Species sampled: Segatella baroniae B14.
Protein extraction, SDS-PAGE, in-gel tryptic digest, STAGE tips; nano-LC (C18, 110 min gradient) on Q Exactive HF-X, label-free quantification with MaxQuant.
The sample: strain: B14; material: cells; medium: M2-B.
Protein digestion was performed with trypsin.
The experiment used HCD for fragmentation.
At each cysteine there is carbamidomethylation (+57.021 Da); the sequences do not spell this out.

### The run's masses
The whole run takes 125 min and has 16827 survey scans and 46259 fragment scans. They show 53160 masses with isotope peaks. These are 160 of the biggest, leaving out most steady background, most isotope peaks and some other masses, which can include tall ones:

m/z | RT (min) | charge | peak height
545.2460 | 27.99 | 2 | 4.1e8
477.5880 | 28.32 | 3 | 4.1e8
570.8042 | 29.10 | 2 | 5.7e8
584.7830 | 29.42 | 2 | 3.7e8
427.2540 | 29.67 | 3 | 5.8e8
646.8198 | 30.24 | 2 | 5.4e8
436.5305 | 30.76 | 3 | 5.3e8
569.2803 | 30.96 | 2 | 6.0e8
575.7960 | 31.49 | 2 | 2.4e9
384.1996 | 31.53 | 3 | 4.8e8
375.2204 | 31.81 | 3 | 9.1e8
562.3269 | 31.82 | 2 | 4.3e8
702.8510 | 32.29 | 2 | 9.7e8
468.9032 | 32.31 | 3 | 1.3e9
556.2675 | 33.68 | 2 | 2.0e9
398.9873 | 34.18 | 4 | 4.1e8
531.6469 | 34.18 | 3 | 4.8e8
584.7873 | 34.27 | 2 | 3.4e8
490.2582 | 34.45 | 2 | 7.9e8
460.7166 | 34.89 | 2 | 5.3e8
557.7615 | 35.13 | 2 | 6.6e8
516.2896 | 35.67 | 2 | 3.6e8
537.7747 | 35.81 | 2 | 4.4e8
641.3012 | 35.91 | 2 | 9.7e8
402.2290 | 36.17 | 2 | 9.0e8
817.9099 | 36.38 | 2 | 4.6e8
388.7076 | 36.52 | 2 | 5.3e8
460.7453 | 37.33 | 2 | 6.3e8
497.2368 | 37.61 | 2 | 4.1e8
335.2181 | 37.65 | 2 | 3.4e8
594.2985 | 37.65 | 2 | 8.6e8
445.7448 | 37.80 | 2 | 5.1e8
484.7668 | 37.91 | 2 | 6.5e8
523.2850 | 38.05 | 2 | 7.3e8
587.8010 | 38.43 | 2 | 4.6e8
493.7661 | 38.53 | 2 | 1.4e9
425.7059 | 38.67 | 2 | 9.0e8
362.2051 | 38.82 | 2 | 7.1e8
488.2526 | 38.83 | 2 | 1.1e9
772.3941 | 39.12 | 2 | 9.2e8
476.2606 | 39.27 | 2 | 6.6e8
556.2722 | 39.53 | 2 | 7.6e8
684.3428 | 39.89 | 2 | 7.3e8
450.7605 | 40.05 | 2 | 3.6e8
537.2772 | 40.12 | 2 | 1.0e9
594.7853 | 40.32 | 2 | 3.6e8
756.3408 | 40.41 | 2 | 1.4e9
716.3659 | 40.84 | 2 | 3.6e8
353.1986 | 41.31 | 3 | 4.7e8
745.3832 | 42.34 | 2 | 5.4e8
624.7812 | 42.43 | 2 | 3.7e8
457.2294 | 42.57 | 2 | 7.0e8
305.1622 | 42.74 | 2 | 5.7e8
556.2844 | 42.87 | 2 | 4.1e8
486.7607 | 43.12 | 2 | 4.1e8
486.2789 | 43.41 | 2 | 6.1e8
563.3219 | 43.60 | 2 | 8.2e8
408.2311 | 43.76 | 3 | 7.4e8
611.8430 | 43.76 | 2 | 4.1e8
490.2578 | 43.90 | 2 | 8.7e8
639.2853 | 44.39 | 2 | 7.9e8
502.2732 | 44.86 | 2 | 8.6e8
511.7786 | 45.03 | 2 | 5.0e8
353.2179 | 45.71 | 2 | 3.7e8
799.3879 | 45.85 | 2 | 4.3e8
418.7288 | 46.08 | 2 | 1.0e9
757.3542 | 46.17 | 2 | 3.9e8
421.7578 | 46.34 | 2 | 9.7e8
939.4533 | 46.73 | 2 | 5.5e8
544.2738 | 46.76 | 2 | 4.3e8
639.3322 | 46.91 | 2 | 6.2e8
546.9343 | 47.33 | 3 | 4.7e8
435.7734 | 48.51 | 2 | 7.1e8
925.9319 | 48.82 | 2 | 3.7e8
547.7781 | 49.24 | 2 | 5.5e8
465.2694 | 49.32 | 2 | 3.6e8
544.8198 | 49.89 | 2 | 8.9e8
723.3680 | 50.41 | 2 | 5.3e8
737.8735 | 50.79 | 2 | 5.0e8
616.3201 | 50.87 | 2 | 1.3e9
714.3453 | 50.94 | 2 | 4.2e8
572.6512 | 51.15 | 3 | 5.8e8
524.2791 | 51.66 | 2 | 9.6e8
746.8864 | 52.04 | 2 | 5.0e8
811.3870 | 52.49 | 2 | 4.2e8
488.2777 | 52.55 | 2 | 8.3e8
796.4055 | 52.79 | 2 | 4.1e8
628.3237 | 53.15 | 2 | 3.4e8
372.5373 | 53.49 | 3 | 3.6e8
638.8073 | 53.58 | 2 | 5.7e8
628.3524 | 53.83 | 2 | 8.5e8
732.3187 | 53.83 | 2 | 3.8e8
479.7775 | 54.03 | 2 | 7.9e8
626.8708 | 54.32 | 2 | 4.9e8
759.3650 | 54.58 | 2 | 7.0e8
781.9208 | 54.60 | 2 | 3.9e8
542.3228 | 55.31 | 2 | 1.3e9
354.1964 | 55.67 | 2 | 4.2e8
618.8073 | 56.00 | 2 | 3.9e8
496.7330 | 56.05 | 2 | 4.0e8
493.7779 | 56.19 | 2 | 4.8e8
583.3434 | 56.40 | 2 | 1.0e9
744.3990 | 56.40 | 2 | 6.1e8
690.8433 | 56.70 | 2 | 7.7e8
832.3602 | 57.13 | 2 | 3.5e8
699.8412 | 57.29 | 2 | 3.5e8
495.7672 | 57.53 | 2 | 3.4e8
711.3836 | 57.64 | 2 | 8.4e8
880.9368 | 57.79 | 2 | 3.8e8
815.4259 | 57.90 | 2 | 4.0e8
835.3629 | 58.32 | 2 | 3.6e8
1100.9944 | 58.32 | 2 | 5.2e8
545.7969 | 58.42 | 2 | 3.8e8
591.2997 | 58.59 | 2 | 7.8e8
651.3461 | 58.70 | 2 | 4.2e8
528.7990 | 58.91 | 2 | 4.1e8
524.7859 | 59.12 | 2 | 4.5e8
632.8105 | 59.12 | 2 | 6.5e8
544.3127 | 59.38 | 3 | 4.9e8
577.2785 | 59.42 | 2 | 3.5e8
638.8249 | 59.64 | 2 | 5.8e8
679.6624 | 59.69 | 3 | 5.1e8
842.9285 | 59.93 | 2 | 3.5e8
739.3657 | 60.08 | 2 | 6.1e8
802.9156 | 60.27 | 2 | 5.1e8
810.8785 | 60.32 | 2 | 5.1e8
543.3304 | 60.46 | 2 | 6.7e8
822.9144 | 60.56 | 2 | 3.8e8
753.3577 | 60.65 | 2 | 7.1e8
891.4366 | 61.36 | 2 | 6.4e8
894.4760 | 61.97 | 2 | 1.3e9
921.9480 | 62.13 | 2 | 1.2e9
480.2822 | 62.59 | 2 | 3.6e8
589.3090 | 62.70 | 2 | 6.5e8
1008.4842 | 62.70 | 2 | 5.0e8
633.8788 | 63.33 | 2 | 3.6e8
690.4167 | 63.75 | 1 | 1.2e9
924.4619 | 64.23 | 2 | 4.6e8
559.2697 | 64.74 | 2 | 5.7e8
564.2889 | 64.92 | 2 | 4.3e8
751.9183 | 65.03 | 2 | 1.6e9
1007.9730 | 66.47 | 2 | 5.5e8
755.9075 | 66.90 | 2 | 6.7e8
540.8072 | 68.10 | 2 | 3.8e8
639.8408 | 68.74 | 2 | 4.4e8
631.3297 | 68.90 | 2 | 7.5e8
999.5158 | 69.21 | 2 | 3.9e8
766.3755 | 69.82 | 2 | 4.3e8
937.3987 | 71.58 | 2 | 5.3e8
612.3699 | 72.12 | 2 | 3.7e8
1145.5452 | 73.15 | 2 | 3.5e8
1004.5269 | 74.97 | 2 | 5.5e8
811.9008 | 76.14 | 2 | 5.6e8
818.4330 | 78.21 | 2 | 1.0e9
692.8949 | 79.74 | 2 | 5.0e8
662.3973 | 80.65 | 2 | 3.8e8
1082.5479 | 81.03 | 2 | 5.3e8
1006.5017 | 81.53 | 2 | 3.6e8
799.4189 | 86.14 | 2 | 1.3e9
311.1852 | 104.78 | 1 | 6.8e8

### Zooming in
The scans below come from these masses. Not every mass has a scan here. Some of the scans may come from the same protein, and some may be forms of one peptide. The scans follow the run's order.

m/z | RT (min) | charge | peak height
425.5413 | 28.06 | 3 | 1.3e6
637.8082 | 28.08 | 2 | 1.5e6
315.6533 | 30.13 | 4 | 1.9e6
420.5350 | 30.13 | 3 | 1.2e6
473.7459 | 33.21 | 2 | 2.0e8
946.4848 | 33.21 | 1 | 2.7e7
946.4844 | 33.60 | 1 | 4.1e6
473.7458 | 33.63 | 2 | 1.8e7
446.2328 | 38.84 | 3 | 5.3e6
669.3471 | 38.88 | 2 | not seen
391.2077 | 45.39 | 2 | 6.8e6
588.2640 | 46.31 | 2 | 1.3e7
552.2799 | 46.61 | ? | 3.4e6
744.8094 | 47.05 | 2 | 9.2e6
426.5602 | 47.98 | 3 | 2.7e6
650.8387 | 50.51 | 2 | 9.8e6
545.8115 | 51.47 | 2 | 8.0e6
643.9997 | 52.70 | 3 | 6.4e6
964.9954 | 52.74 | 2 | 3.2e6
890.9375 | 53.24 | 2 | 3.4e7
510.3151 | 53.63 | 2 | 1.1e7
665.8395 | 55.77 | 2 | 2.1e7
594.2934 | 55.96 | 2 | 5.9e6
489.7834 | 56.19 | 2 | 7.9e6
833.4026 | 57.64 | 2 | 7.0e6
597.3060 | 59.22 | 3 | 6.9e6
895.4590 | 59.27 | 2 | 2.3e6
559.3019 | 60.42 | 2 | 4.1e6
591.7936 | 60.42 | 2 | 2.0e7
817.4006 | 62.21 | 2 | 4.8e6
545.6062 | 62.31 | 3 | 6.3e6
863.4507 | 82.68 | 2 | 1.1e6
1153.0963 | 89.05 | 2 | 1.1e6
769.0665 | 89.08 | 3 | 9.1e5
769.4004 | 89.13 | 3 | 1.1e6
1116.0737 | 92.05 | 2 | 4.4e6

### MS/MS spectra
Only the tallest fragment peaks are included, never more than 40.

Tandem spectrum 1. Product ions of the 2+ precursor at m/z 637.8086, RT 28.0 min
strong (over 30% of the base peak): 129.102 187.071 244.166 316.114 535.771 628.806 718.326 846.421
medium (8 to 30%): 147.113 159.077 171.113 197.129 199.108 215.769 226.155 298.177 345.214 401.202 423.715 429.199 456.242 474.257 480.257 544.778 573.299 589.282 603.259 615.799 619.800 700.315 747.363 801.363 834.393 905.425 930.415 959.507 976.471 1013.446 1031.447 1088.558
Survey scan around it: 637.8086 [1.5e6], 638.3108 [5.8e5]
Peptide candidates:
1) GEEIKEDETPK (0.99)
Protein: Di-tripeptide ABC transporter (PBR_2223, D8DWZ5, Segatella baroniae)
Matched peaks: 244.166 (y2) | 316.114 (b3) | 846.421 (y7) | 187.071 (b2) | 718.326 (y6) | 129.102 (y1-H2O) | 628.806 (parent-H2O++) | 535.771 (y9-H2O++) | 959.507 (y8) | 159.077 (a2) | 801.363 (b7) | 226.155 (y2-H2O) | 589.282 (y5) | 474.257 (y4) | 480.257 (y8++) | 1031.447 (b9) | 147.113 (y1) | 544.778 (y9++) | 345.214 (y3) | 1088.558 (y9) | 1013.446 (b9-H2O) | 429.199 (b4) | 401.202 (a4) | 700.315 (y6-H2O) | 423.715 (y7++) | 456.242 (y4-H2O)
Another precursor seems to contribute: TPVAASGAADANTK, charge 2, m/z 637.32; its peaks: 199.108 (b2) | 298.177 (b3) | 747.363 (y8) | 834.393 (y9) | 976.471 (y11)

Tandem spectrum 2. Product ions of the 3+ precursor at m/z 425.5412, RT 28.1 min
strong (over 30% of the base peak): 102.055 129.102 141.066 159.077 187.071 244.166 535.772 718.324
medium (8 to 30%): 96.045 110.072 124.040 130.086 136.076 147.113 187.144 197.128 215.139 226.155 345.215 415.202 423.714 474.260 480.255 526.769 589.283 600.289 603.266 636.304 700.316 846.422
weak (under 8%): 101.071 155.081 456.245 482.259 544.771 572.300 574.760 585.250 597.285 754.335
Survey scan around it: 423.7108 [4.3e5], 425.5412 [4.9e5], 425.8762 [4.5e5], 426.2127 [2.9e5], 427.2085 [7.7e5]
The same neutral mass as scan 1, in a different charge state and at about the same time. The peaks in common include scan 1's y3, y4, y5, y6, y7, y7++, y8++ and y9++.
Peptide candidates:
1) GEEIKEDETPK (0.99)
Protein: Di-tripeptide ABC transporter (PBR_2223, D8DWZ5, Segatella baroniae)
Matched peaks: 129.102 (y1-H2O) | 159.077 (a2) | 244.166 (y2) | 535.772 (y9-H2O++) | 718.324 (y6) | 187.071 (b2) | 102.055 (immonium E) | 423.714 (y7++) | 846.422 (y7) | 147.113 (y1) | 589.283 (y5) | 226.155 (y2-H2O) | 130.086 (y1-NH3) | 480.255 (y8++) | 415.202 (y7-NH3++) | 700.316 (y6-H2O) | 474.260 (y4) | 345.215 (y3) | 600.289 (y10-H2O++) | 456.245 (y4-H2O) | 544.771 (y9++)

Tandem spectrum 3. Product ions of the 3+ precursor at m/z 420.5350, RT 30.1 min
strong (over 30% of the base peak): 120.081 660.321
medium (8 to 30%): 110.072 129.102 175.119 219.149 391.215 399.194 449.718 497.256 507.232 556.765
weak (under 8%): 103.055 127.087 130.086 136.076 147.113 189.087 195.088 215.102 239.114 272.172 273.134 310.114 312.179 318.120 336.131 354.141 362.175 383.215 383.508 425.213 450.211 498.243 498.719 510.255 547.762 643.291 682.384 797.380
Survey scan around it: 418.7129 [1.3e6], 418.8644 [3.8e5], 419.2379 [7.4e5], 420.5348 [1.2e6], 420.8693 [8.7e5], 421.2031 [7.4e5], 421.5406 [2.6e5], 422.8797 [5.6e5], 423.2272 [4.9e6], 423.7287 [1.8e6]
Peptide candidates:
1) FVDTHYNAHR (0.99)
Protein: Uncharacterized protein (PBR_1756, D8DYD5, Segatella baroniae)
Matched peaks: 120.081 (immonium F) | 660.321 (y5) | 110.072 (immonium H) | 399.194 (y6++) | 219.149 (a2) | 497.256 (y4) | 507.232 (y8++) | 175.119 (y1) | 449.718 (y7++) | 556.765 (y9++) | 797.380 (y6) | 354.141 (internal-DTH) | 239.114 (internal-TH) | 136.076 (immonium Y) | 383.215 (y3) | 312.179 (y2) | 643.291 (y5-NH3) | 498.719 (y8-NH3++) | 336.131 (internal-DTH-H2O) | 215.102 (internal-VD) | 547.762 (y9-H2O++) | 362.175 (b3)

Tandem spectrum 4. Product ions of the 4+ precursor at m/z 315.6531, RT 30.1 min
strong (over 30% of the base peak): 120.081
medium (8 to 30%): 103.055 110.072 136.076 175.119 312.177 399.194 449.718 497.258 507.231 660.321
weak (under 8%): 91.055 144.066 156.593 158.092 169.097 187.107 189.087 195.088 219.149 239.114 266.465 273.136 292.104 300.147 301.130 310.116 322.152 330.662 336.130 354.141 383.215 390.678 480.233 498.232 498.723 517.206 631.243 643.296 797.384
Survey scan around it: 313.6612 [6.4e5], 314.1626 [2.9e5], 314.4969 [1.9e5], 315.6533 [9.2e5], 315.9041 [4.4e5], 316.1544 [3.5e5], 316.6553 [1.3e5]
Same neutral mass as scan 3, in a different charge state and at about the same time. Shared peaks include that scan's y2, y3, y4, y5, y6, y6++, y7++ and y8++.
Peptide candidates:
1) FVDTHYNAHR (0.99)
Protein: Uncharacterized protein (PBR_1756, D8DYD5, Segatella baroniae)
Matched peaks: 120.081 (immonium F) | 660.321 (y5) | 110.072 (immonium H) | 399.194 (y6++) | 507.231 (y8++) | 175.119 (y1) | 497.258 (y4) | 449.718 (y7++) | 136.076 (immonium Y) | 312.177 (y2) | 219.149 (a2) | 354.141 (internal-DTH) | 239.114 (internal-TH) | 383.215 (y3) | 336.130 (internal-DTH-H2O) | 797.384 (y6) | 266.465 (y6+++) | 643.296 (y5-NH3) | 301.130 (internal-HY) | 300.147 (y7+++) | 273.136 (internal-HY-CO) | 156.593 (y2++) | 330.662 (y5++) | 390.678 (y6-NH3++) | 480.233 (y4-NH3) | 322.152 (y5-NH3++) | 517.206 (internal-DTHY) | 158.092 (y1-NH3)

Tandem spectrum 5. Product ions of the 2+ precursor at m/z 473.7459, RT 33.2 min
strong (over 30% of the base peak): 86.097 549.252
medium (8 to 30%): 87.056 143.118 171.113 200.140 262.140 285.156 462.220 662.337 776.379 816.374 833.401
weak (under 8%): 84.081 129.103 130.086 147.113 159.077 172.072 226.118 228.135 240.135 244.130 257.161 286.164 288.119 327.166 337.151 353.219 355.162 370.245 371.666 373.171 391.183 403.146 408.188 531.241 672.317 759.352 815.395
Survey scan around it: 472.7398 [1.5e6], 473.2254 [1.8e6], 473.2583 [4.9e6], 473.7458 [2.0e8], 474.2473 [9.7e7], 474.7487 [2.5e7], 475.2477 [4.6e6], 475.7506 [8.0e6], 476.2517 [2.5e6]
Peptide candidates:
1) LGNLSAEDK (0.99)
Protein: Uncharacterized protein (PBR_2363, D8DU88, Segatella baroniae)
Matched peaks: 86.097 (immonium L/I) | 549.252 (y5) | 833.401 (y8) | 285.156 (b3) | 171.113 (b2) | 262.140 (y2) | 87.056 (immonium N) | 662.337 (y6) | 462.220 (y4) | 776.379 (y7) | 143.118 (a2) | 816.374 (y8-NH3) | 200.140 (internal-NL-CO) | 373.171 (y3-H2O) | 391.183 (y3) | 147.113 (y1) | 129.103 (y1-H2O) | 228.135 (internal-NL) | 172.072 (internal-GN) | 403.146 (internal-SAED) | 84.081 (immonium K-NH3) | 130.086 (y1-NH3) | 759.352 (y7-NH3) | 159.077 (internal-SA) | 244.130 (y2-H2O) | 257.161 (a3) | 288.119 (internal-SAE) | 531.241 (y5-H2O) | 815.395 (y8-H2O)

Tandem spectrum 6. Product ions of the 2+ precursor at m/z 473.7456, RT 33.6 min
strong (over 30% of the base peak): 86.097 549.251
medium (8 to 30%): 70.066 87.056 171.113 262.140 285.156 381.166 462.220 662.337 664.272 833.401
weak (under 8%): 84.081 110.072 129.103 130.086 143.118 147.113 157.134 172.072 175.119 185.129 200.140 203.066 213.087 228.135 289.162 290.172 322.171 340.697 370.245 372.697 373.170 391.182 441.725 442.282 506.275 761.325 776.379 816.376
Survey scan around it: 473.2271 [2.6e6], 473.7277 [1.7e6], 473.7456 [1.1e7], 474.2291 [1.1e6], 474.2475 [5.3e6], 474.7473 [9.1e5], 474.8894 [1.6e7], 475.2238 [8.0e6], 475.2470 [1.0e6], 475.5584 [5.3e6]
The same precursor as scan 5 and at about the same time. Shared peaks include that scan's y1, y2, y3, y4, y5, y6, y7 and y8.
Peptide candidates:
1) LGNLSAEDK (0.99)
Protein: Uncharacterized protein (PBR_2363, D8DU88, Segatella baroniae)
Matched peaks: 86.097 (immonium L/I) | 549.251 (y5) | 285.156 (b3) | 833.401 (y8) | 262.140 (y2) | 171.113 (b2) | 87.056 (immonium N) | 462.220 (y4) | 662.337 (y6) | 776.379 (y7) | 143.118 (a2) | 200.140 (internal-NL-CO) | 147.113 (y1) | 373.170 (y3-H2O) | 816.376 (y8-NH3) | 129.103 (y1-H2O) | 391.182 (y3) | 84.081 (immonium K-NH3) | 228.135 (internal-NL) | 172.072 (internal-GN) | 130.086 (y1-NH3)

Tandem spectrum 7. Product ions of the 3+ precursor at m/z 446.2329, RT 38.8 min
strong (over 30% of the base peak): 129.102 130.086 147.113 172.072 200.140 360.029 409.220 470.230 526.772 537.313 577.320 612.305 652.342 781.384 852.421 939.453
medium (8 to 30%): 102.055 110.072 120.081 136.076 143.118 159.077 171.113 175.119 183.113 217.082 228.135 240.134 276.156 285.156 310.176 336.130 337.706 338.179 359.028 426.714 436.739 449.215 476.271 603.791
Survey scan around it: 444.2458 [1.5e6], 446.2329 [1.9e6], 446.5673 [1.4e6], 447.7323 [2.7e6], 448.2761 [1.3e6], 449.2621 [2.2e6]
Compared with scan 5, this peptide measures about 390.20 Da heavier. Recurring here: that scan's b2 and b3. Shifted by that mass: scan 5's y1 to 537.313 (y4 here), y2 to 652.342 (y5 here), y3 to 781.384 (y6 here), y4 to 852.421 (y7 here), y5 to 939.453 (y8 here).
Peptide candidates:
1) LGNLSAEDKAYR (0.99)
Protein: Uncharacterized protein (PBR_2363, D8DU88, Segatella baroniae)
Matched peaks: 939.453 (y8) | 852.421 (y7) | 470.230 (y8++) | 172.072 (internal-GN) | 781.384 (y6) | 537.313 (y4) | 612.305 (y11++) | 652.342 (y5) | 200.140 (internal-KA) | 409.220 (y3) | 526.772 (y9++) | 171.113 (b2) | 285.156 (b3) | 426.714 (y7++) | 136.076 (immonium Y) | 603.791 (y11-NH3++) | 175.119 (y1) | 143.118 (a2) | 102.055 (immonium E) | 338.179 (y2) | 228.135 (internal-NL) | 159.077 (internal-SA)

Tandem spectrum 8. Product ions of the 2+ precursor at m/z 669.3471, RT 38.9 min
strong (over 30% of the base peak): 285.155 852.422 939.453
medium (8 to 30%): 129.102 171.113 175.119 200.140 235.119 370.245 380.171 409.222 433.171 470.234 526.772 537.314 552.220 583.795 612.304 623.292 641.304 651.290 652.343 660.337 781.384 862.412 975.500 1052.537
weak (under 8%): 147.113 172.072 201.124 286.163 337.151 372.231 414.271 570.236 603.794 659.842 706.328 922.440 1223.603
Peptide candidates:
1) LGNLSAEDKAYR at M+1 (0.99)
Protein: Uncharacterized protein (PBR_2363, D8DU88, Segatella baroniae)
Matched peaks: 939.453 (y8) | 285.155 (b3) | 852.422 (y7) | 537.314 (y4) | 612.304 (y11++) | 781.384 (y6) | 652.343 (y5) | 171.113 (b2) | 1052.537 (y9) | 583.795 (y10++) | 526.772 (y9++) | 200.140 (internal-KA) | 175.119 (y1) | 470.234 (y8++) | 660.337 (parent-NH3++) | 409.222 (y3) | 201.124 (internal-LS) | 172.072 (internal-GN) | 603.794 (y11-NH3++) | 1223.603 (y11) | 659.842 (parent-H2O++)

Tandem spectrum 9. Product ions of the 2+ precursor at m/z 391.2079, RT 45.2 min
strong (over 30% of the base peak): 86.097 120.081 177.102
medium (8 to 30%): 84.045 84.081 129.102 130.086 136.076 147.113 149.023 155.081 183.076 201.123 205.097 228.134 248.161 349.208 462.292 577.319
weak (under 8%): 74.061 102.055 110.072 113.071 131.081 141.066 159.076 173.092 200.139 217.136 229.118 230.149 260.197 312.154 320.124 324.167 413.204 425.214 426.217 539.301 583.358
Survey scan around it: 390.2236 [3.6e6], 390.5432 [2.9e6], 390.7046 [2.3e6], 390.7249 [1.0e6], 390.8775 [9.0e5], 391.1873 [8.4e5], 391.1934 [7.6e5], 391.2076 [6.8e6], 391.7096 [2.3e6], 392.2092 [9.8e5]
Peptide candidates:
1) GFDLTTK (0.99)
Protein: Uncharacterized protein (PBR_2886, D8DTD0, Segatella baroniae)
Matched peaks: 177.102 (a2) | 120.081 (immonium F) | 86.097 (immonium L/I) | 147.113 (y1) | 577.319 (y5) | 248.161 (y2) | 129.102 (y1-H2O) | 201.123 (internal-DL-CO) | 349.208 (y3) | 205.097 (b2) | 84.081 (immonium K-NH3) | 130.086 (y1-NH3) | 462.292 (y4) | 74.061 (immonium T) | 229.118 (internal-DL) | 230.149 (y2-H2O) | 320.124 (b3)

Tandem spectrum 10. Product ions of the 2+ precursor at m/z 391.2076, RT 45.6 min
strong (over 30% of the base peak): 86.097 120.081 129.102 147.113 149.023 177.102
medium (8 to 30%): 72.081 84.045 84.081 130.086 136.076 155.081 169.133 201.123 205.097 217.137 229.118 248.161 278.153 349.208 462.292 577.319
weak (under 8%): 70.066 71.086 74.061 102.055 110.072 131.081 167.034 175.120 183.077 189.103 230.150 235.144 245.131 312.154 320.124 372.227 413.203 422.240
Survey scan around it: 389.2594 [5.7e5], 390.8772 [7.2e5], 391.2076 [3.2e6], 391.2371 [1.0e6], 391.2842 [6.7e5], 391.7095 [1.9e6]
The same precursor as scan 9 and at about the same time. The peaks in common include scan 9's b2, b3, y1, y2, y3, y4 and y5.
Peptide candidates:
1) GFDLTTK (0.99)
Protein: Uncharacterized protein (PBR_2886, D8DTD0, Segatella baroniae)
Matched peaks: 177.102 (a2) | 120.081 (immonium F) | 147.113 (y1) | 86.097 (immonium L/I) | 129.102 (y1-H2O) | 577.319 (y5) | 84.081 (immonium K-NH3) | 130.086 (y1-NH3) | 248.161 (y2) | 349.208 (y3) | 201.123 (internal-DL-CO) | 205.097 (b2) | 462.292 (y4) | 229.118 (internal-DL) | 74.061 (immonium T) | 230.150 (y2-H2O) | 320.124 (b3)

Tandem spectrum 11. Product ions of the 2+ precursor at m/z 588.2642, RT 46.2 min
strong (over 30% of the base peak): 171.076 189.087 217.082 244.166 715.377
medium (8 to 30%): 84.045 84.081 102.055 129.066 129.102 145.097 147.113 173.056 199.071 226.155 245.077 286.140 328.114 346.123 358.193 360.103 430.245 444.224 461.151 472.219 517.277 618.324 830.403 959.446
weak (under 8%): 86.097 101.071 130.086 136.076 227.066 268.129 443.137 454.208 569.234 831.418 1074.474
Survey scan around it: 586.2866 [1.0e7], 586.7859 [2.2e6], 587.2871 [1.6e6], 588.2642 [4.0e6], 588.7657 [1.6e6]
Peptide candidates:
1) TDEDPTSWPK (0.99)
Protein: Uncharacterized protein (PBR_2886, D8DTD0, Segatella baroniae)
Matched peaks: 217.082 (b2) | 715.377 (y6) | 244.166 (y2) | 189.087 (a2) | 959.446 (y8) | 245.077 (internal-DE) | 358.193 (y6++) | 830.403 (y7) | 430.245 (y3) | 346.123 (b3) | 147.113 (y1) | 328.114 (b3-H2O) | 517.277 (y4) | 472.219 (internal-PTSW) | 360.103 (internal-DED) | 199.071 (b2-H2O) | 129.102 (y1-H2O) | 84.081 (immonium K-NH3) | 461.151 (b4) | 84.045 (immonium E-H2O) | 618.324 (y5) | 226.155 (y2-H2O) | 102.055 (immonium E) | 286.140 (internal-PTS) | 268.129 (internal-PTS-H2O) | 1074.474 (y9) | 443.137 (b4-H2O) | 227.066 (internal-DE-H2O) | 130.086 (y1-NH3)

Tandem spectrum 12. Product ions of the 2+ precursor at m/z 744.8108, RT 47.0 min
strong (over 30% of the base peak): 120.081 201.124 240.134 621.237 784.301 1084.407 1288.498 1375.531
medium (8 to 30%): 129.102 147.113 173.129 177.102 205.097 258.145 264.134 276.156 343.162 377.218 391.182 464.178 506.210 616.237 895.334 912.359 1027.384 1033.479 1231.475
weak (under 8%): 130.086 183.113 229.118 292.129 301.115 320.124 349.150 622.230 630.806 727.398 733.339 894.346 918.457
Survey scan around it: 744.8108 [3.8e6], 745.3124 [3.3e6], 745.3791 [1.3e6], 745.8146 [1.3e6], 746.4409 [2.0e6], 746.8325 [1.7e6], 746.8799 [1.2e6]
Peptide candidates:
1) ISGFGDQYDDDEK (0.99)
Protein: Putative lipoprotein (PBR_2737, D8DZ24, Segatella baroniae)
Matched peaks: 1084.407 (y9) | 120.081 (immonium F) | 784.301 (y6) | 201.124 (b2) | 1375.531 (y12) | 1288.498 (y11) | 621.237 (y5) | 240.134 (b3-H2O) | 173.129 (a2) | 177.102 (internal-GF-CO) | 258.145 (b3) | 506.210 (y4) | 895.334 (y7-NH3) | 1027.384 (y8) | 912.359 (y7) | 276.156 (y2) | 1231.475 (y10) | 391.182 (y3) | 147.113 (y1) | 129.102 (y1-H2O) | 205.097 (internal-GF) | 616.237 (y10++) | 464.178 (internal-GDQY) | 264.134 (internal-QY-CO) | 292.129 (internal-QY) | 130.086 (y1-NH3) | 894.346 (y7-H2O) | 183.113 (b2-H2O) | 320.124 (internal-FGD) | 349.150 (internal-SGFG) | 301.115 (internal-GDQ)

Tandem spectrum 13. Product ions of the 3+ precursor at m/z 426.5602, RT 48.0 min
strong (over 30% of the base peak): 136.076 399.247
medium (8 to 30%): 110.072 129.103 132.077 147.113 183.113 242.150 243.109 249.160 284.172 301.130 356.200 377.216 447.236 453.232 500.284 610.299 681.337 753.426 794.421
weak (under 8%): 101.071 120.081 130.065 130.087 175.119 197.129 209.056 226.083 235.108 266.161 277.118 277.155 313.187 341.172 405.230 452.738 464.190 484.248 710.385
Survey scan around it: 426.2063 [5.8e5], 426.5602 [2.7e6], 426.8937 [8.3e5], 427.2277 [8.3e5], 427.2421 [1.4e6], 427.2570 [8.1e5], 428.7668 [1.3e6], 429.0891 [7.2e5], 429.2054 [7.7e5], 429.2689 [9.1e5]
Peptide candidates:
1) NQLQLAYYHK (0.99)
Protein: Uncharacterized protein (PBR_1756, D8DYD5, Segatella baroniae)
Matched peaks: 136.076 (immonium Y) | 453.232 (y7-NH3++) | 610.299 (y4) | 129.103 (y1-H2O) | 110.072 (immonium H) | 284.172 (y2) | 681.337 (y5) | 243.109 (b2) | 447.236 (y3) | 147.113 (y1) | 794.421 (y6) | 266.161 (y2-H2O) | 130.087 (y1-NH3) | 341.172 (y5++) | 226.083 (b2-NH3) | 464.190 (internal-YYH) | 313.187 (internal-QLA) | 484.248 (b4) | 101.071 (immonium Q)

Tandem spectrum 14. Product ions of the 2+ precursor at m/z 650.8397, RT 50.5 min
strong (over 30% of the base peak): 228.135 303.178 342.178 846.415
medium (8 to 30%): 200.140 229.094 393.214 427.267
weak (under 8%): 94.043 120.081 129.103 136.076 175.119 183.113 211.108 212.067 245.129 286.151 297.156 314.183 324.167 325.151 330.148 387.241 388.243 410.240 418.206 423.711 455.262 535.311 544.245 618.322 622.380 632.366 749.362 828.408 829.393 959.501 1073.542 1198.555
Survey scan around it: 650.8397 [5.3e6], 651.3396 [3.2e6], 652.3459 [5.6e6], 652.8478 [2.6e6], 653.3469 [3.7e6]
Peptide candidates:
1) INNIPMTVDQR (0.99)
Protein: Uncharacterized protein (PBR_1756, D8DYD5, Segatella baroniae)
Matched peaks: 846.415 (y7) | 342.178 (b3) | 228.135 (b2) | 303.178 (y2) | 229.094 (internal-NN) | 200.140 (a2) | 427.267 (a4) | 325.151 (b3-NH3) | 1073.542 (y9) | 175.119 (y1) | 211.108 (b2-NH3) | 314.183 (a3) | 455.262 (b4) | 959.501 (y8) | 749.362 (y6) | 618.322 (y5) | 829.393 (y7-NH3) | 423.711 (y7++) | 324.167 (b3-H2O) | 418.206 (y3) | 544.245 (internal-PMTVD) | 286.151 (y2-NH3) | 828.408 (y7-H2O) | 330.148 (internal-PMT)

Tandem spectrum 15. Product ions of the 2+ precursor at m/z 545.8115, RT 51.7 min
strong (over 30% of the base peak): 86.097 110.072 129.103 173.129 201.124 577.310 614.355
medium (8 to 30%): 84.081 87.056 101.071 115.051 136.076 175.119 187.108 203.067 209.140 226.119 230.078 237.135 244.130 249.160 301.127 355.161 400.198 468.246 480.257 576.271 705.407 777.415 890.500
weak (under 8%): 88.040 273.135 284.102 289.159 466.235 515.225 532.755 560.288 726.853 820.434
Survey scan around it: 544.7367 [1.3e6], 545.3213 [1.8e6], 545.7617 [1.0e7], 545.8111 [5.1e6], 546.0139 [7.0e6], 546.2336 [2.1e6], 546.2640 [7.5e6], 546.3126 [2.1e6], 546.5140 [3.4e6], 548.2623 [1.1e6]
Peptide candidates:
1) TVIYPQELK (0.90)
Protein: Uncharacterized protein (PBR_1756, D8DYD5, Segatella baroniae)
Matched peaks: 173.129 (a2) | 129.103 (y1-H2O) | 86.097 (immonium L/I) | 614.355 (y5) | 201.124 (b2) | 84.081 (immonium K-NH3) | 136.076 (immonium Y) | 890.500 (y7) | 777.415 (y6) | 355.161 (internal-PQE) | 101.071 (immonium Q) | 468.246 (internal-PQEL)

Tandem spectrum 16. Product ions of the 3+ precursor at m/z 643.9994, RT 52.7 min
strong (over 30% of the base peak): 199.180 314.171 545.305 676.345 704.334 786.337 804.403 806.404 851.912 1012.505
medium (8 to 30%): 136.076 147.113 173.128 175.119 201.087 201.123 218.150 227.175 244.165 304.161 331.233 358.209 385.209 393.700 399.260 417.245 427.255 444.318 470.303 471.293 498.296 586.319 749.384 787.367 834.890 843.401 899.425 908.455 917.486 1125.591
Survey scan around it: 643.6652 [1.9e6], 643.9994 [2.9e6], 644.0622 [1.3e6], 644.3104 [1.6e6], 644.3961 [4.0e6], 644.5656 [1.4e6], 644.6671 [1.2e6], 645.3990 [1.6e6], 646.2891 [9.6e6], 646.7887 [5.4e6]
Peptide candidates:
1) IISRPEGGSDIQMQLER at M+1 (0.99)
Protein: Putative lipoprotein (PBR_2737, D8DZ24, Segatella baroniae)
Matched peaks: 1012.505 (b10) | 676.345 (y5) | 804.403 (y6) | 851.912 (y15++) | 199.180 (a2) | 545.305 (y4) | 417.245 (y3) | 175.119 (y1) | 908.455 (y16++) | 1125.591 (b11) | 227.175 (b2) | 201.123 (internal-IS) | 843.401 (y15-NH3++) | 173.128 (internal-IS-CO) | 917.486 (y7) | 304.161 (y2) | 393.700 (y6-H2O++)

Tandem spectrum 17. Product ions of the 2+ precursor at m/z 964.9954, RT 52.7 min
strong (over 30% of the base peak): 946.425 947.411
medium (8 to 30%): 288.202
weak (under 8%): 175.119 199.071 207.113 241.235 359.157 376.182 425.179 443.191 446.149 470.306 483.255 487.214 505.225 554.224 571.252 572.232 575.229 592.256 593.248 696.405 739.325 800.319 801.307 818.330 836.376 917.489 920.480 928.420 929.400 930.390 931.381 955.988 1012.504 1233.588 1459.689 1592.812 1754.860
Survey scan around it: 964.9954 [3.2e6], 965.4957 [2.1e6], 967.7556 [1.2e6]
Peptide candidates:
1) IISRPEGGSDIQMQLER (0.90)
Protein: Putative lipoprotein (PBR_2737, D8DZ24, Segatella baroniae)
Matched peaks: 1012.504 (b10) | 917.489 (y7) | 175.119 (y1) | 1459.689 (y13) | 955.988 (parent-H2O++) | 470.306 (b4) | 1233.588 (y11) | 696.405 (b6) | 1754.860 (b16)

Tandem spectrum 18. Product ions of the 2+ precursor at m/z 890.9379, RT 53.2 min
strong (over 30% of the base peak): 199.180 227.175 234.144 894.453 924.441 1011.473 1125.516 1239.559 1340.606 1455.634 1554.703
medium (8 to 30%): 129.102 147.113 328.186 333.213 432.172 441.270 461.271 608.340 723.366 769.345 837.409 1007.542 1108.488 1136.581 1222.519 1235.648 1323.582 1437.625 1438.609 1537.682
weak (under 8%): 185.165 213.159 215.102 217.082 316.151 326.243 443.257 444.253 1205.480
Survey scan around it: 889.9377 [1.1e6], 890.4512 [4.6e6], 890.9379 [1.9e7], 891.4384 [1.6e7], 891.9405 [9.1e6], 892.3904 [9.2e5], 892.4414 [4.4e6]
Peptide candidates:
1) ILVDTNNSSNDFQVSK (0.99)
Protein: Uncharacterized protein (PBR_2886, D8DTD0, Segatella baroniae)
Matched peaks: 227.175 (b2) | 199.180 (a2) | 1455.634 (y13) | 1011.473 (y9) | 234.144 (y2) | 924.441 (y8) | 1125.516 (y10) | 1239.559 (y11) | 1340.606 (y12) | 1554.703 (y14) | 608.340 (y5) | 333.213 (y3) | 461.271 (y4) | 1438.609 (y13-NH3) | 837.409 (y7) | 723.366 (y6) | 328.186 (internal-LVD) | 1537.682 (y14-NH3) | 1108.488 (y10-NH3) | 147.113 (y1) | 1323.582 (y12-NH3) | 1437.625 (y13-H2O) | 129.102 (y1-H2O) | 769.345 (y14-NH3++) | 441.270 (b4) | 443.257 (y4-H2O) | 326.243 (b3) | 215.102 (internal-VD) | 316.151 (internal-VDT) | 217.082 (internal-DT) | 185.165 (internal-LV-CO) | 213.159 (internal-LV)
Another precursor seems to contribute: TSQDIVEIPIHNGSGGR, charge 2, m/z 890.45; its peaks: 432.172 (b4) | 894.453 (y9) | 1007.542 (y10) | 1136.581 (y11) | 1235.648 (y12)

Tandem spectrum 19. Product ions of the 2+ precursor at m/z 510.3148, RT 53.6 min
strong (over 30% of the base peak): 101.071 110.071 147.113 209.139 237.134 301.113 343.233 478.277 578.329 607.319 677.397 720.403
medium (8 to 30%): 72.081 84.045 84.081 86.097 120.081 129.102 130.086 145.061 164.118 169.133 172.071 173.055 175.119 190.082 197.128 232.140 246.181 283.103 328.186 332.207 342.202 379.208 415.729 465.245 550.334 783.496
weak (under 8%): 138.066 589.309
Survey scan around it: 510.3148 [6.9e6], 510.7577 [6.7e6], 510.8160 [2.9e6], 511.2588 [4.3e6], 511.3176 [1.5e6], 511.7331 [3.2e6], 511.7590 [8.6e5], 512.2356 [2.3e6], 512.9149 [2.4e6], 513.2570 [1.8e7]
Peptide candidates:
1) HVIDLVPVK (0.99)
Protein: Uncharacterized protein (PBR_1756, D8DYD5, Segatella baroniae)
Matched peaks: 343.233 (y3) | 209.139 (a2) | 110.071 (immonium H) | 237.134 (b2) | 147.113 (y1) | 677.397 (b6) | 578.329 (b5) | 86.097 (immonium L/I) | 197.128 (internal-VP) | 130.086 (y1-NH3) | 169.133 (internal-VP-CO) | 72.081 (immonium V) | 129.102 (y1-H2O) | 465.245 (b4) | 783.496 (y7) | 84.081 (immonium K-NH3) | 342.202 (internal-IDL) | 246.181 (y2) | 332.207 (b3-H2O) | 328.186 (internal-VID) | 550.334 (a5)
Another precursor seems to contribute: DGQIEVFGR, charge 2, m/z 510.76; its peaks: 173.055 (b2) | 175.119 (y1) | 232.140 (y2) | 301.113 (b3) | 379.208 (y3) | 478.277 (y4) | 607.319 (y5) | 720.403 (y6)

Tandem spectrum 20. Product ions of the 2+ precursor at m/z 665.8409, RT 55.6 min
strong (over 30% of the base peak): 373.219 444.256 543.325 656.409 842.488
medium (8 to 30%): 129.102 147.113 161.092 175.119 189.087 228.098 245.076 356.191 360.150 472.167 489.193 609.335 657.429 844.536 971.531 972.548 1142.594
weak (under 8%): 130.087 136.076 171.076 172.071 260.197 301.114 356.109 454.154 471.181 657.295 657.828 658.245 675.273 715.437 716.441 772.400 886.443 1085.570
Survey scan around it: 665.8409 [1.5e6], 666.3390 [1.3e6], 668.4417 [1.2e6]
Peptide candidates:
1) TSGNEWIVAPTR (0.99)
Protein: Uncharacterized protein (PBR_2886, D8DTD0, Segatella baroniae)
Matched peaks: 543.325 (y5) | 656.409 (y6) | 842.488 (y7) | 444.256 (y4) | 373.219 (y3) | 971.531 (y8) | 1142.594 (y10) | 175.119 (y1) | 161.092 (a2) | 189.087 (b2) | 489.193 (b5) | 356.191 (y3-NH3) | 472.167 (b5-NH3) | 360.150 (b4) | 228.098 (b3-H2O) | 301.114 (internal-GNE) | 471.181 (b5-H2O) | 658.245 (b6-NH3) | 675.273 (b6) | 1085.570 (y9) | 171.076 (b2-H2O) | 172.071 (internal-GN)

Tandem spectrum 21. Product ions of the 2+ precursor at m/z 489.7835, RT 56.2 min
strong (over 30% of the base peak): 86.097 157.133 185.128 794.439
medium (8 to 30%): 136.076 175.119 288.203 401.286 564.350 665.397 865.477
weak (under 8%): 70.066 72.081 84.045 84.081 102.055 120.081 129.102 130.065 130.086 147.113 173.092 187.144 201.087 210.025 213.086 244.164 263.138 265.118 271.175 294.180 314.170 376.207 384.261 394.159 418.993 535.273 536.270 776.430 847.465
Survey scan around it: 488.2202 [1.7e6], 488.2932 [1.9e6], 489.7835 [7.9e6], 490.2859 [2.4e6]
Peptide candidates:
1) LAETYLLR (0.99)
Protein: RagB/SusD domain-containing protein (PBR_0488, D8DSZ4, Segatella baroniae)
Matched peaks: 86.097 (immonium L/I) | 157.133 (a2) | 794.439 (y6) | 185.128 (b2) | 665.397 (y5) | 865.477 (y7) | 175.119 (y1) | 564.350 (y4) | 288.203 (y2) | 401.286 (y3) | 136.076 (immonium Y) | 776.430 (y6-H2O) | 102.055 (immonium E) | 201.087 (internal-AE) | 271.175 (y2-NH3) | 84.045 (immonium E-H2O) | 847.465 (y7-H2O) | 173.092 (internal-AE-CO) | 314.170 (b3) | 384.261 (y3-NH3) | 265.118 (internal-TY) | 394.159 (internal-ETY)

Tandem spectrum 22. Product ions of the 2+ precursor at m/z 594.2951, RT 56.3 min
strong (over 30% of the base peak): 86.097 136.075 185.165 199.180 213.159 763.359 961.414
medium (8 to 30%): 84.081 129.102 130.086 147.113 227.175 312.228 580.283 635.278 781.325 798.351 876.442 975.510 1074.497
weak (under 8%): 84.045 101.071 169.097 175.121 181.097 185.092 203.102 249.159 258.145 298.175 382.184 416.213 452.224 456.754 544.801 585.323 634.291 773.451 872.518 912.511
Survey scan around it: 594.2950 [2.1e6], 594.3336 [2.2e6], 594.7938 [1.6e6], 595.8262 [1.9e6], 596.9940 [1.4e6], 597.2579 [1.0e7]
Peptide candidates:
1) ILYW(diox)QNYR (0.90)
Protein: Uncharacterized protein (PBR_2363, D8DU88, Segatella baroniae)
Matched peaks: 86.097 (immonium L/I) | 961.414 (y6) | 199.180 (a2) | 136.075 (immonium Y) | 798.351 (y5) | 1074.497 (y7) | 580.283 (y4) | 781.325 (y5-NH3) | 227.175 (b2) | 84.045 (immonium Q-NH3) | 175.121 (y1) | 452.224 (y3) | 101.071 (immonium Q)

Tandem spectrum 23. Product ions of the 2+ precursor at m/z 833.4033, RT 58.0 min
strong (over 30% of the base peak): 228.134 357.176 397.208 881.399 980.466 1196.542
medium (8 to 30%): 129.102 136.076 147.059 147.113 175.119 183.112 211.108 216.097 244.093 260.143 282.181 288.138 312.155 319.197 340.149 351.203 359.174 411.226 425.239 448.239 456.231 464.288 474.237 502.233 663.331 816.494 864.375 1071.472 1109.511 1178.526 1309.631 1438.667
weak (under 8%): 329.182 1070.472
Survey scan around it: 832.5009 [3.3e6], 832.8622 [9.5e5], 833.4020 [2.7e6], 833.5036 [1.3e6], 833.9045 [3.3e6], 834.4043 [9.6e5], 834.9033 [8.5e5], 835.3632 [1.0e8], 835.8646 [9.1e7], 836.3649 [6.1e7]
Peptide candidates:
1) INEISEVW(diox)SQETAK (0.90)
Protein: Uncharacterized protein (PBR_2363, D8DU88, Segatella baroniae)
Matched peaks: 1196.542 (y10) | 357.176 (b3) | 228.134 (b2) | 881.399 (y7) | 980.466 (y8) | 244.093 (internal-NE) | 1309.631 (y11) | 1109.511 (y9) | 663.331 (y6) | 340.149 (b3-NH3) | 1438.667 (y12) | 129.102 (y1-H2O) | 211.108 (b2-NH3) | 864.375 (y7-NH3) | 147.113 (y1) | 319.197 (y3) | 1178.526 (y10-H2O) | 448.239 (y4) | 216.097 (internal-SQ) | 329.182 (a3)

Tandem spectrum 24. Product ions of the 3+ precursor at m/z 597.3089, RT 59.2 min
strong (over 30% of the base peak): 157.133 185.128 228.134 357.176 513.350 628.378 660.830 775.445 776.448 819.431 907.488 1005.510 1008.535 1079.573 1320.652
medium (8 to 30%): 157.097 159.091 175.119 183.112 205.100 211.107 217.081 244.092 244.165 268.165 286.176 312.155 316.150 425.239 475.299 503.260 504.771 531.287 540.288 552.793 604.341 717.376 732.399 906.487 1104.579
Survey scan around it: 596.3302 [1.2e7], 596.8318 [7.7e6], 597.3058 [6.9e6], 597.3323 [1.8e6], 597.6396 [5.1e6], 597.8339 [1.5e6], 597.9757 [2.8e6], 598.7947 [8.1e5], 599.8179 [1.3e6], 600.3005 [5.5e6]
Against scan 23, the neutral mass is about 124.11 Da heavier. Recurring here: scan 23's b2 and b3. Moved by the same mass: that scan's y7 to 1005.510 (y8 here), y8 to 1104.579 (y9 here), y10 to 1320.652 (y11 here).
Peptide candidates:
1) INEISEVWSQETAKR (0.99)
Protein: Uncharacterized protein (PBR_2363, D8DU88, Segatella baroniae)
Matched peaks: 1005.510 (y8) | 819.431 (y7) | 660.830 (y11++) | 357.176 (b3) | 1320.652 (y11) | 228.134 (b2) | 1104.579 (y9) | 732.399 (y6) | 159.091 (immonium W) | 604.341 (y5) | 503.260 (y8++) | 717.376 (y12++) | 552.793 (y9++) | 475.299 (y4) | 316.150 (internal-SEV) | 175.119 (y1) | 211.107 (b2-NH3)
Another precursor seems to contribute: IATMFDLRPK, charge 2, m/z 596.33; its peaks: 185.128 (b2) | 244.165 (y2) | 286.176 (b3) | 513.350 (y4) | 628.378 (y5) | 775.445 (y6) | 906.487 (y7)

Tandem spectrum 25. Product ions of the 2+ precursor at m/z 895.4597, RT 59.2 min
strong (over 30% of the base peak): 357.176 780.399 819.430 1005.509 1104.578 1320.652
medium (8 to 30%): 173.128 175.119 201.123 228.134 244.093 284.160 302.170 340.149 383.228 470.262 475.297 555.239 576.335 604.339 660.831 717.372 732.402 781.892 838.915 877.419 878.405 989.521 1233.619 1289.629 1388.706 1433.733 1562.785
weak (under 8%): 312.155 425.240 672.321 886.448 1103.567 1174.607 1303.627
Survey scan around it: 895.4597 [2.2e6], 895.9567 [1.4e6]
Same neutral mass as scan 24, in a different charge state and at about the same time. The peaks in common include that scan's y5, y6, y7, y8, y9, y11, y11++ and y12++.
Peptide candidates:
1) INEISEVWSQETAKR (0.99)
Protein: Uncharacterized protein (PBR_2363, D8DU88, Segatella baroniae)
Matched peaks: 1005.509 (y8) | 1320.652 (y11) | 357.176 (b3) | 819.430 (y7) | 1104.578 (y9) | 228.134 (b2) | 1233.619 (y10) | 175.119 (y1) | 1433.733 (y12) | 244.093 (internal-NE) | 838.915 (y14++) | 732.402 (y6) | 1562.785 (y13) | 717.372 (y12++) | 781.892 (y13++) | 660.831 (y11++) | 475.297 (y4) | 340.149 (b3-NH3) | 470.262 (b4) | 604.339 (y5) | 1303.627 (y11-NH3) | 886.448 (parent-H2O++)
Another precursor seems to contribute: TVTVVDANGNEIGTASIK, charge 2, m/z 894.97; its peaks: 201.123 (b2) | 302.170 (b3) | 576.335 (y6) | 989.521 (y10) | 1103.567 (y11) | 1174.607 (y12) | 1289.629 (y13) | 1388.706 (y14)

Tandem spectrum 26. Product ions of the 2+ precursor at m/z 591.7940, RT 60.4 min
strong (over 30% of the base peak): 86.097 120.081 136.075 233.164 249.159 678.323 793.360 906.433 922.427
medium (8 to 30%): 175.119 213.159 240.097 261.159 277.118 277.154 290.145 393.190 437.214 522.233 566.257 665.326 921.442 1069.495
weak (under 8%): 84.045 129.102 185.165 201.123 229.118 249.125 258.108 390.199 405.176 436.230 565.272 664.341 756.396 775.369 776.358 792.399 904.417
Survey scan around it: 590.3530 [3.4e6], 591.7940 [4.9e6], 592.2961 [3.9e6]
Peptide candidates:
1) YILDGVESMR (0.99)
Protein: Uncharacterized protein (PBR_2886, D8DTD0, Segatella baroniae)
Matched peaks: 249.159 (a2) | 136.075 (immonium Y) | 86.097 (immonium L/I) | 906.433 (y8) | 678.323 (y6) | 277.154 (b2) | 175.119 (y1) | 522.233 (y4) | 393.190 (y3) | 84.045 (immonium E-H2O) | 229.118 (internal-LD) | 201.123 (internal-LD-CO)
Another precursor seems to contribute: LFEQVEFNR, charge 2, m/z 591.30; its peaks: 261.159 (b2) | 390.199 (b3) | 436.230 (y3) | 565.272 (y4) | 664.341 (y5) | 792.399 (y6) | 921.442 (y7)

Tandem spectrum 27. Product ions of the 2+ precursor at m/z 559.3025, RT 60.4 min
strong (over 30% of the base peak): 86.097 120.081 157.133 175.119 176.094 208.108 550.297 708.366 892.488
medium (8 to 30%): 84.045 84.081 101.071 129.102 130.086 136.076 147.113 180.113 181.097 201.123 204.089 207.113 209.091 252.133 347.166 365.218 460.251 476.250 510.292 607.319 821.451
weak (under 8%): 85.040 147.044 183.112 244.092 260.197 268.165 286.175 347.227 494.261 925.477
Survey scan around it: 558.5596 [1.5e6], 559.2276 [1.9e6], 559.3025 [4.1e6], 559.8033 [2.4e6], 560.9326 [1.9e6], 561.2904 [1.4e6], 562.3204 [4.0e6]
Peptide candidates:
1) QPAITFLGDR (0.99)
Protein: Uncharacterized protein (PBR_1756, D8DYD5, Segatella baroniae)
Matched peaks: 550.297 (parent-H2O++) | 708.366 (y6) | 86.097 (immonium L/I) | 120.081 (immonium F) | 208.108 (b2-H2O) | 892.488 (y8) | 175.119 (y1) | 607.319 (y5) | 460.251 (y4) | 347.166 (y3) | 209.091 (b2-NH3) | 821.451 (y7) | 84.045 (immonium Q-NH3) | 101.071 (a1) | 494.261 (b5-NH3) | 268.165 (internal-AIT-H2O) | 925.477 (b9-H2O) | 286.175 (internal-AIT)

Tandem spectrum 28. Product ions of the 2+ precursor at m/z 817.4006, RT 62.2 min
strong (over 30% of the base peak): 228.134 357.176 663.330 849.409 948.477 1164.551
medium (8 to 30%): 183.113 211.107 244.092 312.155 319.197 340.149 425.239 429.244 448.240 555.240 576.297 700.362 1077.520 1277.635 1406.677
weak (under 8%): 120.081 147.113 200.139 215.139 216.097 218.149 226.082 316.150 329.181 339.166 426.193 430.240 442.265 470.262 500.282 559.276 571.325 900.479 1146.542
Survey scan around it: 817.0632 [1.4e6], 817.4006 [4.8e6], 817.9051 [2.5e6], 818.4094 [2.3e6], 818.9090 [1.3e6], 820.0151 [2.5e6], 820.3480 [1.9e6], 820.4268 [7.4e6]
Compared with scan 23, the neutral mass is about 32.01 Da lighter. The peaks in common include scan 23's b2, b3, y1, y3, y4 and y6. Moved by the same mass: scan 23's y7 to 849.409, y8 to 948.477, y9 to 1077.520, y10 to 1164.551, y11 to 1277.635.
Peptide candidates:
1) INEISEVWSQETAK (0.90)
Protein: Uncharacterized protein (PBR_2363, D8DU88, Segatella baroniae)
Matched peaks: 357.176 (b3) | 1164.551 (y10) | 849.409 (y7) | 228.134 (b2) | 663.330 (y6) | 948.477 (y8) | 244.092 (internal-NE) | 1277.635 (y11) | 1077.520 (y9) | 340.149 (b3-NH3) | 1406.677 (y12) | 211.107 (b2-NH3) | 448.240 (y4) | 319.197 (y3) | 576.297 (y5) | 226.082 (internal-NE-H2O) | 216.097 (internal-SQ) | 329.181 (a3) | 1146.542 (y10-H2O) | 339.166 (b3-H2O) | 470.262 (b4) | 218.149 (y2) | 316.150 (internal-SEV) | 200.139 (a2) | 147.113 (y1) | 559.276 (y5-NH3) | 442.265 (a4)

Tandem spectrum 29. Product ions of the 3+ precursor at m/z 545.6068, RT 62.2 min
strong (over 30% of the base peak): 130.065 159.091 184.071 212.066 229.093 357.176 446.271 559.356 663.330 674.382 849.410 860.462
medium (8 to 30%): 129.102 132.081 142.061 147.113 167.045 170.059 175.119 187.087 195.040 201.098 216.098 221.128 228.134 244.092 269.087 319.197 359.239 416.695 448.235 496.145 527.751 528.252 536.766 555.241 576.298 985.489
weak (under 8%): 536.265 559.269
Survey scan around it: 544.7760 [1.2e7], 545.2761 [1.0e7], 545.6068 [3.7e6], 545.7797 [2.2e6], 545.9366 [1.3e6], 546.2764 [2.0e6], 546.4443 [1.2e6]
Peptide candidates:
1) INEISEVWSQETAK at M+1 (0.99)
Protein: Uncharacterized protein (PBR_2363, D8DU88, Segatella baroniae)
Matched peaks: 159.091 (immonium W) | 663.330 (y6) | 849.410 (y7) | 357.176 (b3) | 319.197 (y3) | 228.134 (b2) | 576.298 (y5) | 147.113 (y1) | 448.235 (y4) | 416.695 (y7-NH3++) | 129.102 (y1-H2O) | 559.269 (y5-NH3)

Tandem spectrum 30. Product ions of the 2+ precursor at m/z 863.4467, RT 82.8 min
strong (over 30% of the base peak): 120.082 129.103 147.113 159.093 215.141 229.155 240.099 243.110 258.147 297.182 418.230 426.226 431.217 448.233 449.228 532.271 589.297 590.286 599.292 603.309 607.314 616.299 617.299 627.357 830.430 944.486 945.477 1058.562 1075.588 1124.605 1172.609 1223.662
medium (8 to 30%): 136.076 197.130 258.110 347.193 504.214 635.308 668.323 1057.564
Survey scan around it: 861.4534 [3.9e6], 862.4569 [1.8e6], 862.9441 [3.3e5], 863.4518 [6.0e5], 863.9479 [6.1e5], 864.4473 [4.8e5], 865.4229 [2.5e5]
Peptide candidates: unidentified

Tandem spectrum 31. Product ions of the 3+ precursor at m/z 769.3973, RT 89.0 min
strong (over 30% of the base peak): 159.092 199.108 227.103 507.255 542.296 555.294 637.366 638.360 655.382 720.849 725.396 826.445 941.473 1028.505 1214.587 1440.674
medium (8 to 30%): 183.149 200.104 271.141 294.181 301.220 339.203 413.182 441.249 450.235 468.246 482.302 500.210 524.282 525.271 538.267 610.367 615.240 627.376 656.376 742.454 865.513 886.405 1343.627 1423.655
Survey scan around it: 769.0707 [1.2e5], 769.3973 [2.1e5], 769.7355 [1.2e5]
Peptide candidates:
1) QAALTGLPLPEWSDTGINFFK at M+1 (0.99)
Protein: Uncharacterized protein (PBR_1756, D8DYD5, Segatella baroniae)
Matched peaks: 1028.505 (y9) | 1440.674 (y12) | 1214.587 (y10) | 227.103 (internal-PE) | 655.382 (b7) | 637.366 (b7-H2O) | 826.445 (y7) | 159.092 (immonium W) | 725.396 (y6) | 199.108 (internal-PE-CO) | 720.849 (y12++) | 941.473 (y8) | 542.296 (b6) | 555.294 (y4) | 638.360 (b7-NH3) | 1343.627 (y11) | 525.271 (b6-NH3) | 524.282 (b6-H2O) | 615.240 (internal-PEWSD) | 413.182 (internal-PEW) | 294.181 (y2) | 441.249 (y3) | 865.513 (b9) | 1423.655 (y12-NH3) | 271.141 (b3) | 200.104 (b2) | 538.267 (y4-NH3) | 468.246 (b5-NH3)

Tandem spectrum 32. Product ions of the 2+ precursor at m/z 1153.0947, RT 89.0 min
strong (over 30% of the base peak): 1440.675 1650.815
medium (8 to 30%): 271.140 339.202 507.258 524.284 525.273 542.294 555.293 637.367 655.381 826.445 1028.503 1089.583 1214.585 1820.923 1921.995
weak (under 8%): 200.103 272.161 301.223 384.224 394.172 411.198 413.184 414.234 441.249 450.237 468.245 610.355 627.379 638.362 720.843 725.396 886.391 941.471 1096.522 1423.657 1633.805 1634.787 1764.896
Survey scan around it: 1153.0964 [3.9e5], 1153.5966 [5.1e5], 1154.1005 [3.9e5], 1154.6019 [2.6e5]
Peptide candidates:
1) QAALTGLPLPEWSDTGINFFK (0.99)
Protein: Uncharacterized protein (PBR_1756, D8DYD5, Segatella baroniae)
Matched peaks: 1650.815 (y14) | 1440.675 (y12) | 826.445 (y7) | 271.140 (b3) | 637.367 (b7-H2O) | 1820.923 (y16) | 542.294 (b6) | 1028.503 (y9) | 524.284 (b6-H2O) | 1214.585 (y10) | 655.381 (b7) | 555.293 (y4) | 725.396 (y6) | 720.843 (y12++) | 200.103 (b2) | 941.471 (y8) | 1423.657 (y12-NH3) | 384.224 (b4) | 413.184 (internal-PEW) | 272.161 (internal-LTG) | 627.379 (a7) | 468.245 (b5-NH3) | 441.249 (y3)

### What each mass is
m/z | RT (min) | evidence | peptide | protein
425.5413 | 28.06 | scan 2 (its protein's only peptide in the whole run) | GEEIKEDETPK | Di-tripeptide ABC transporter (D8DWZ5) (rests on one peptide)
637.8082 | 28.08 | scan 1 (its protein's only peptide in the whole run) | GEEIKEDETPK | Di-tripeptide ABC transporter (D8DWZ5) (rests on one peptide)
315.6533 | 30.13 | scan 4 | FVDTHYNAHR | Uncharacterized protein (D8DYD5)
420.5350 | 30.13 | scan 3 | FVDTHYNAHR | Uncharacterized protein (D8DYD5)
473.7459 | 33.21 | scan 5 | LGNLSAEDK | Uncharacterized protein (D8DU88)
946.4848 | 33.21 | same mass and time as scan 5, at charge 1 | LGNLSAEDK | Uncharacterized protein (D8DU88)
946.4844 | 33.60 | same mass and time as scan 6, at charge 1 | LGNLSAEDK | Uncharacterized protein (D8DU88)
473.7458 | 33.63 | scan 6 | LGNLSAEDK | Uncharacterized protein (D8DU88)
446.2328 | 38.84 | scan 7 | LGNLSAEDKAYR | Uncharacterized protein (D8DU88)
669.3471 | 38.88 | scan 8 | LGNLSAEDKAYR at M+1 | Uncharacterized protein (D8DU88)
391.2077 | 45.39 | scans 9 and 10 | GFDLTTK | Uncharacterized protein (D8DTD0)
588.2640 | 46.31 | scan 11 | TDEDPTSWPK | Uncharacterized protein (D8DTD0)
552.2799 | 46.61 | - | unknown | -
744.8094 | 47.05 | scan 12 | ISGFGDQYDDDEK | Putative lipoprotein (D8DZ24)
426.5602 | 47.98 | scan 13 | NQLQLAYYHK | Uncharacterized protein (D8DYD5)
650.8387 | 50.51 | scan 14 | INNIPMTVDQR | Uncharacterized protein (D8DYD5)
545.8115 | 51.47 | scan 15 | TVIYPQELK | Uncharacterized protein (D8DYD5)
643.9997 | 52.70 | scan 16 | IISRPEGGSDIQMQLER at M+1 | Putative lipoprotein (D8DZ24)
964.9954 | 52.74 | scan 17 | IISRPEGGSDIQMQLER | Putative lipoprotein (D8DZ24)
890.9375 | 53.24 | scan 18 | ILVDTNNSSNDFQVSK | Uncharacterized protein (D8DTD0)
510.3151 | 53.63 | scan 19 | HVIDLVPVK | Uncharacterized protein (D8DYD5)
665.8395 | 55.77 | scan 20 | TSGNEWIVAPTR | Uncharacterized protein (D8DTD0)
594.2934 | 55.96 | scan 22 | ILYW(diox)QNYR | Uncharacterized protein (D8DU88)
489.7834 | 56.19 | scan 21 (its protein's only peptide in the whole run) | LAETYLLR | RagB/SusD domain-containing protein (D8DSZ4) (rests on one peptide)
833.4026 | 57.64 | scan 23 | INEISEVW(diox)SQETAK | Uncharacterized protein (D8DU88)
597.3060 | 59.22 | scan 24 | INEISEVWSQETAKR | Uncharacterized protein (D8DU88)
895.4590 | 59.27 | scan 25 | INEISEVWSQETAKR | Uncharacterized protein (D8DU88)
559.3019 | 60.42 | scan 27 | QPAITFLGDR | Uncharacterized protein (D8DYD5)
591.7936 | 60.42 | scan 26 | YILDGVESMR | Uncharacterized protein (D8DTD0)
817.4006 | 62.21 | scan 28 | INEISEVWSQETAK | Uncharacterized protein (D8DU88)
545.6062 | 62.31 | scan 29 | INEISEVWSQETAK at M+1 | Uncharacterized protein (D8DU88)
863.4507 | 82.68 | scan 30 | unknown | -
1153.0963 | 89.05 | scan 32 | QAALTGLPLPEWSDTGINFFK | Uncharacterized protein (D8DYD5)
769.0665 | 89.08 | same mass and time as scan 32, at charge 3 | QAALTGLPLPEWSDTGINFFK | Uncharacterized protein (D8DYD5)
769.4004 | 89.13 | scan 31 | QAALTGLPLPEWSDTGINFFK at M+1 | Uncharacterized protein (D8DYD5)
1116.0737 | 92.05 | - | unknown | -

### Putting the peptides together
- Scans 3, 4, 13, 14, 15, 19, 27, 31 and 32: 7 peptides of Uncharacterized protein (PBR_1756, D8DYD5, Segatella baroniae). These scans cover residues 28-46, 88-98, 129-137, 338-347, 373-382 and 398-418 of its 552 residues.
- Scans 5, 6, 7, 8, 22, 23, 24, 25, 28 and 29: 5 peptides of Uncharacterized protein (PBR_2363, D8DU88, Segatella baroniae). These scans cover residues 46-57, 71-85 and 129-136 of its 143 residues.
- Scans 9, 10, 11, 18, 20 and 26: 5 peptides of Uncharacterized protein (PBR_2886, D8DTD0, Segatella baroniae). These scans cover residues 149-158, 165-186, 191-197 and 234-249 of its 258 residues.
- Scans 12, 16 and 17: 2 peptides of Putative lipoprotein (PBR_2737, D8DZ24, Segatella baroniae). These scans cover residues 148-164 and 173-185 of its 420 residues.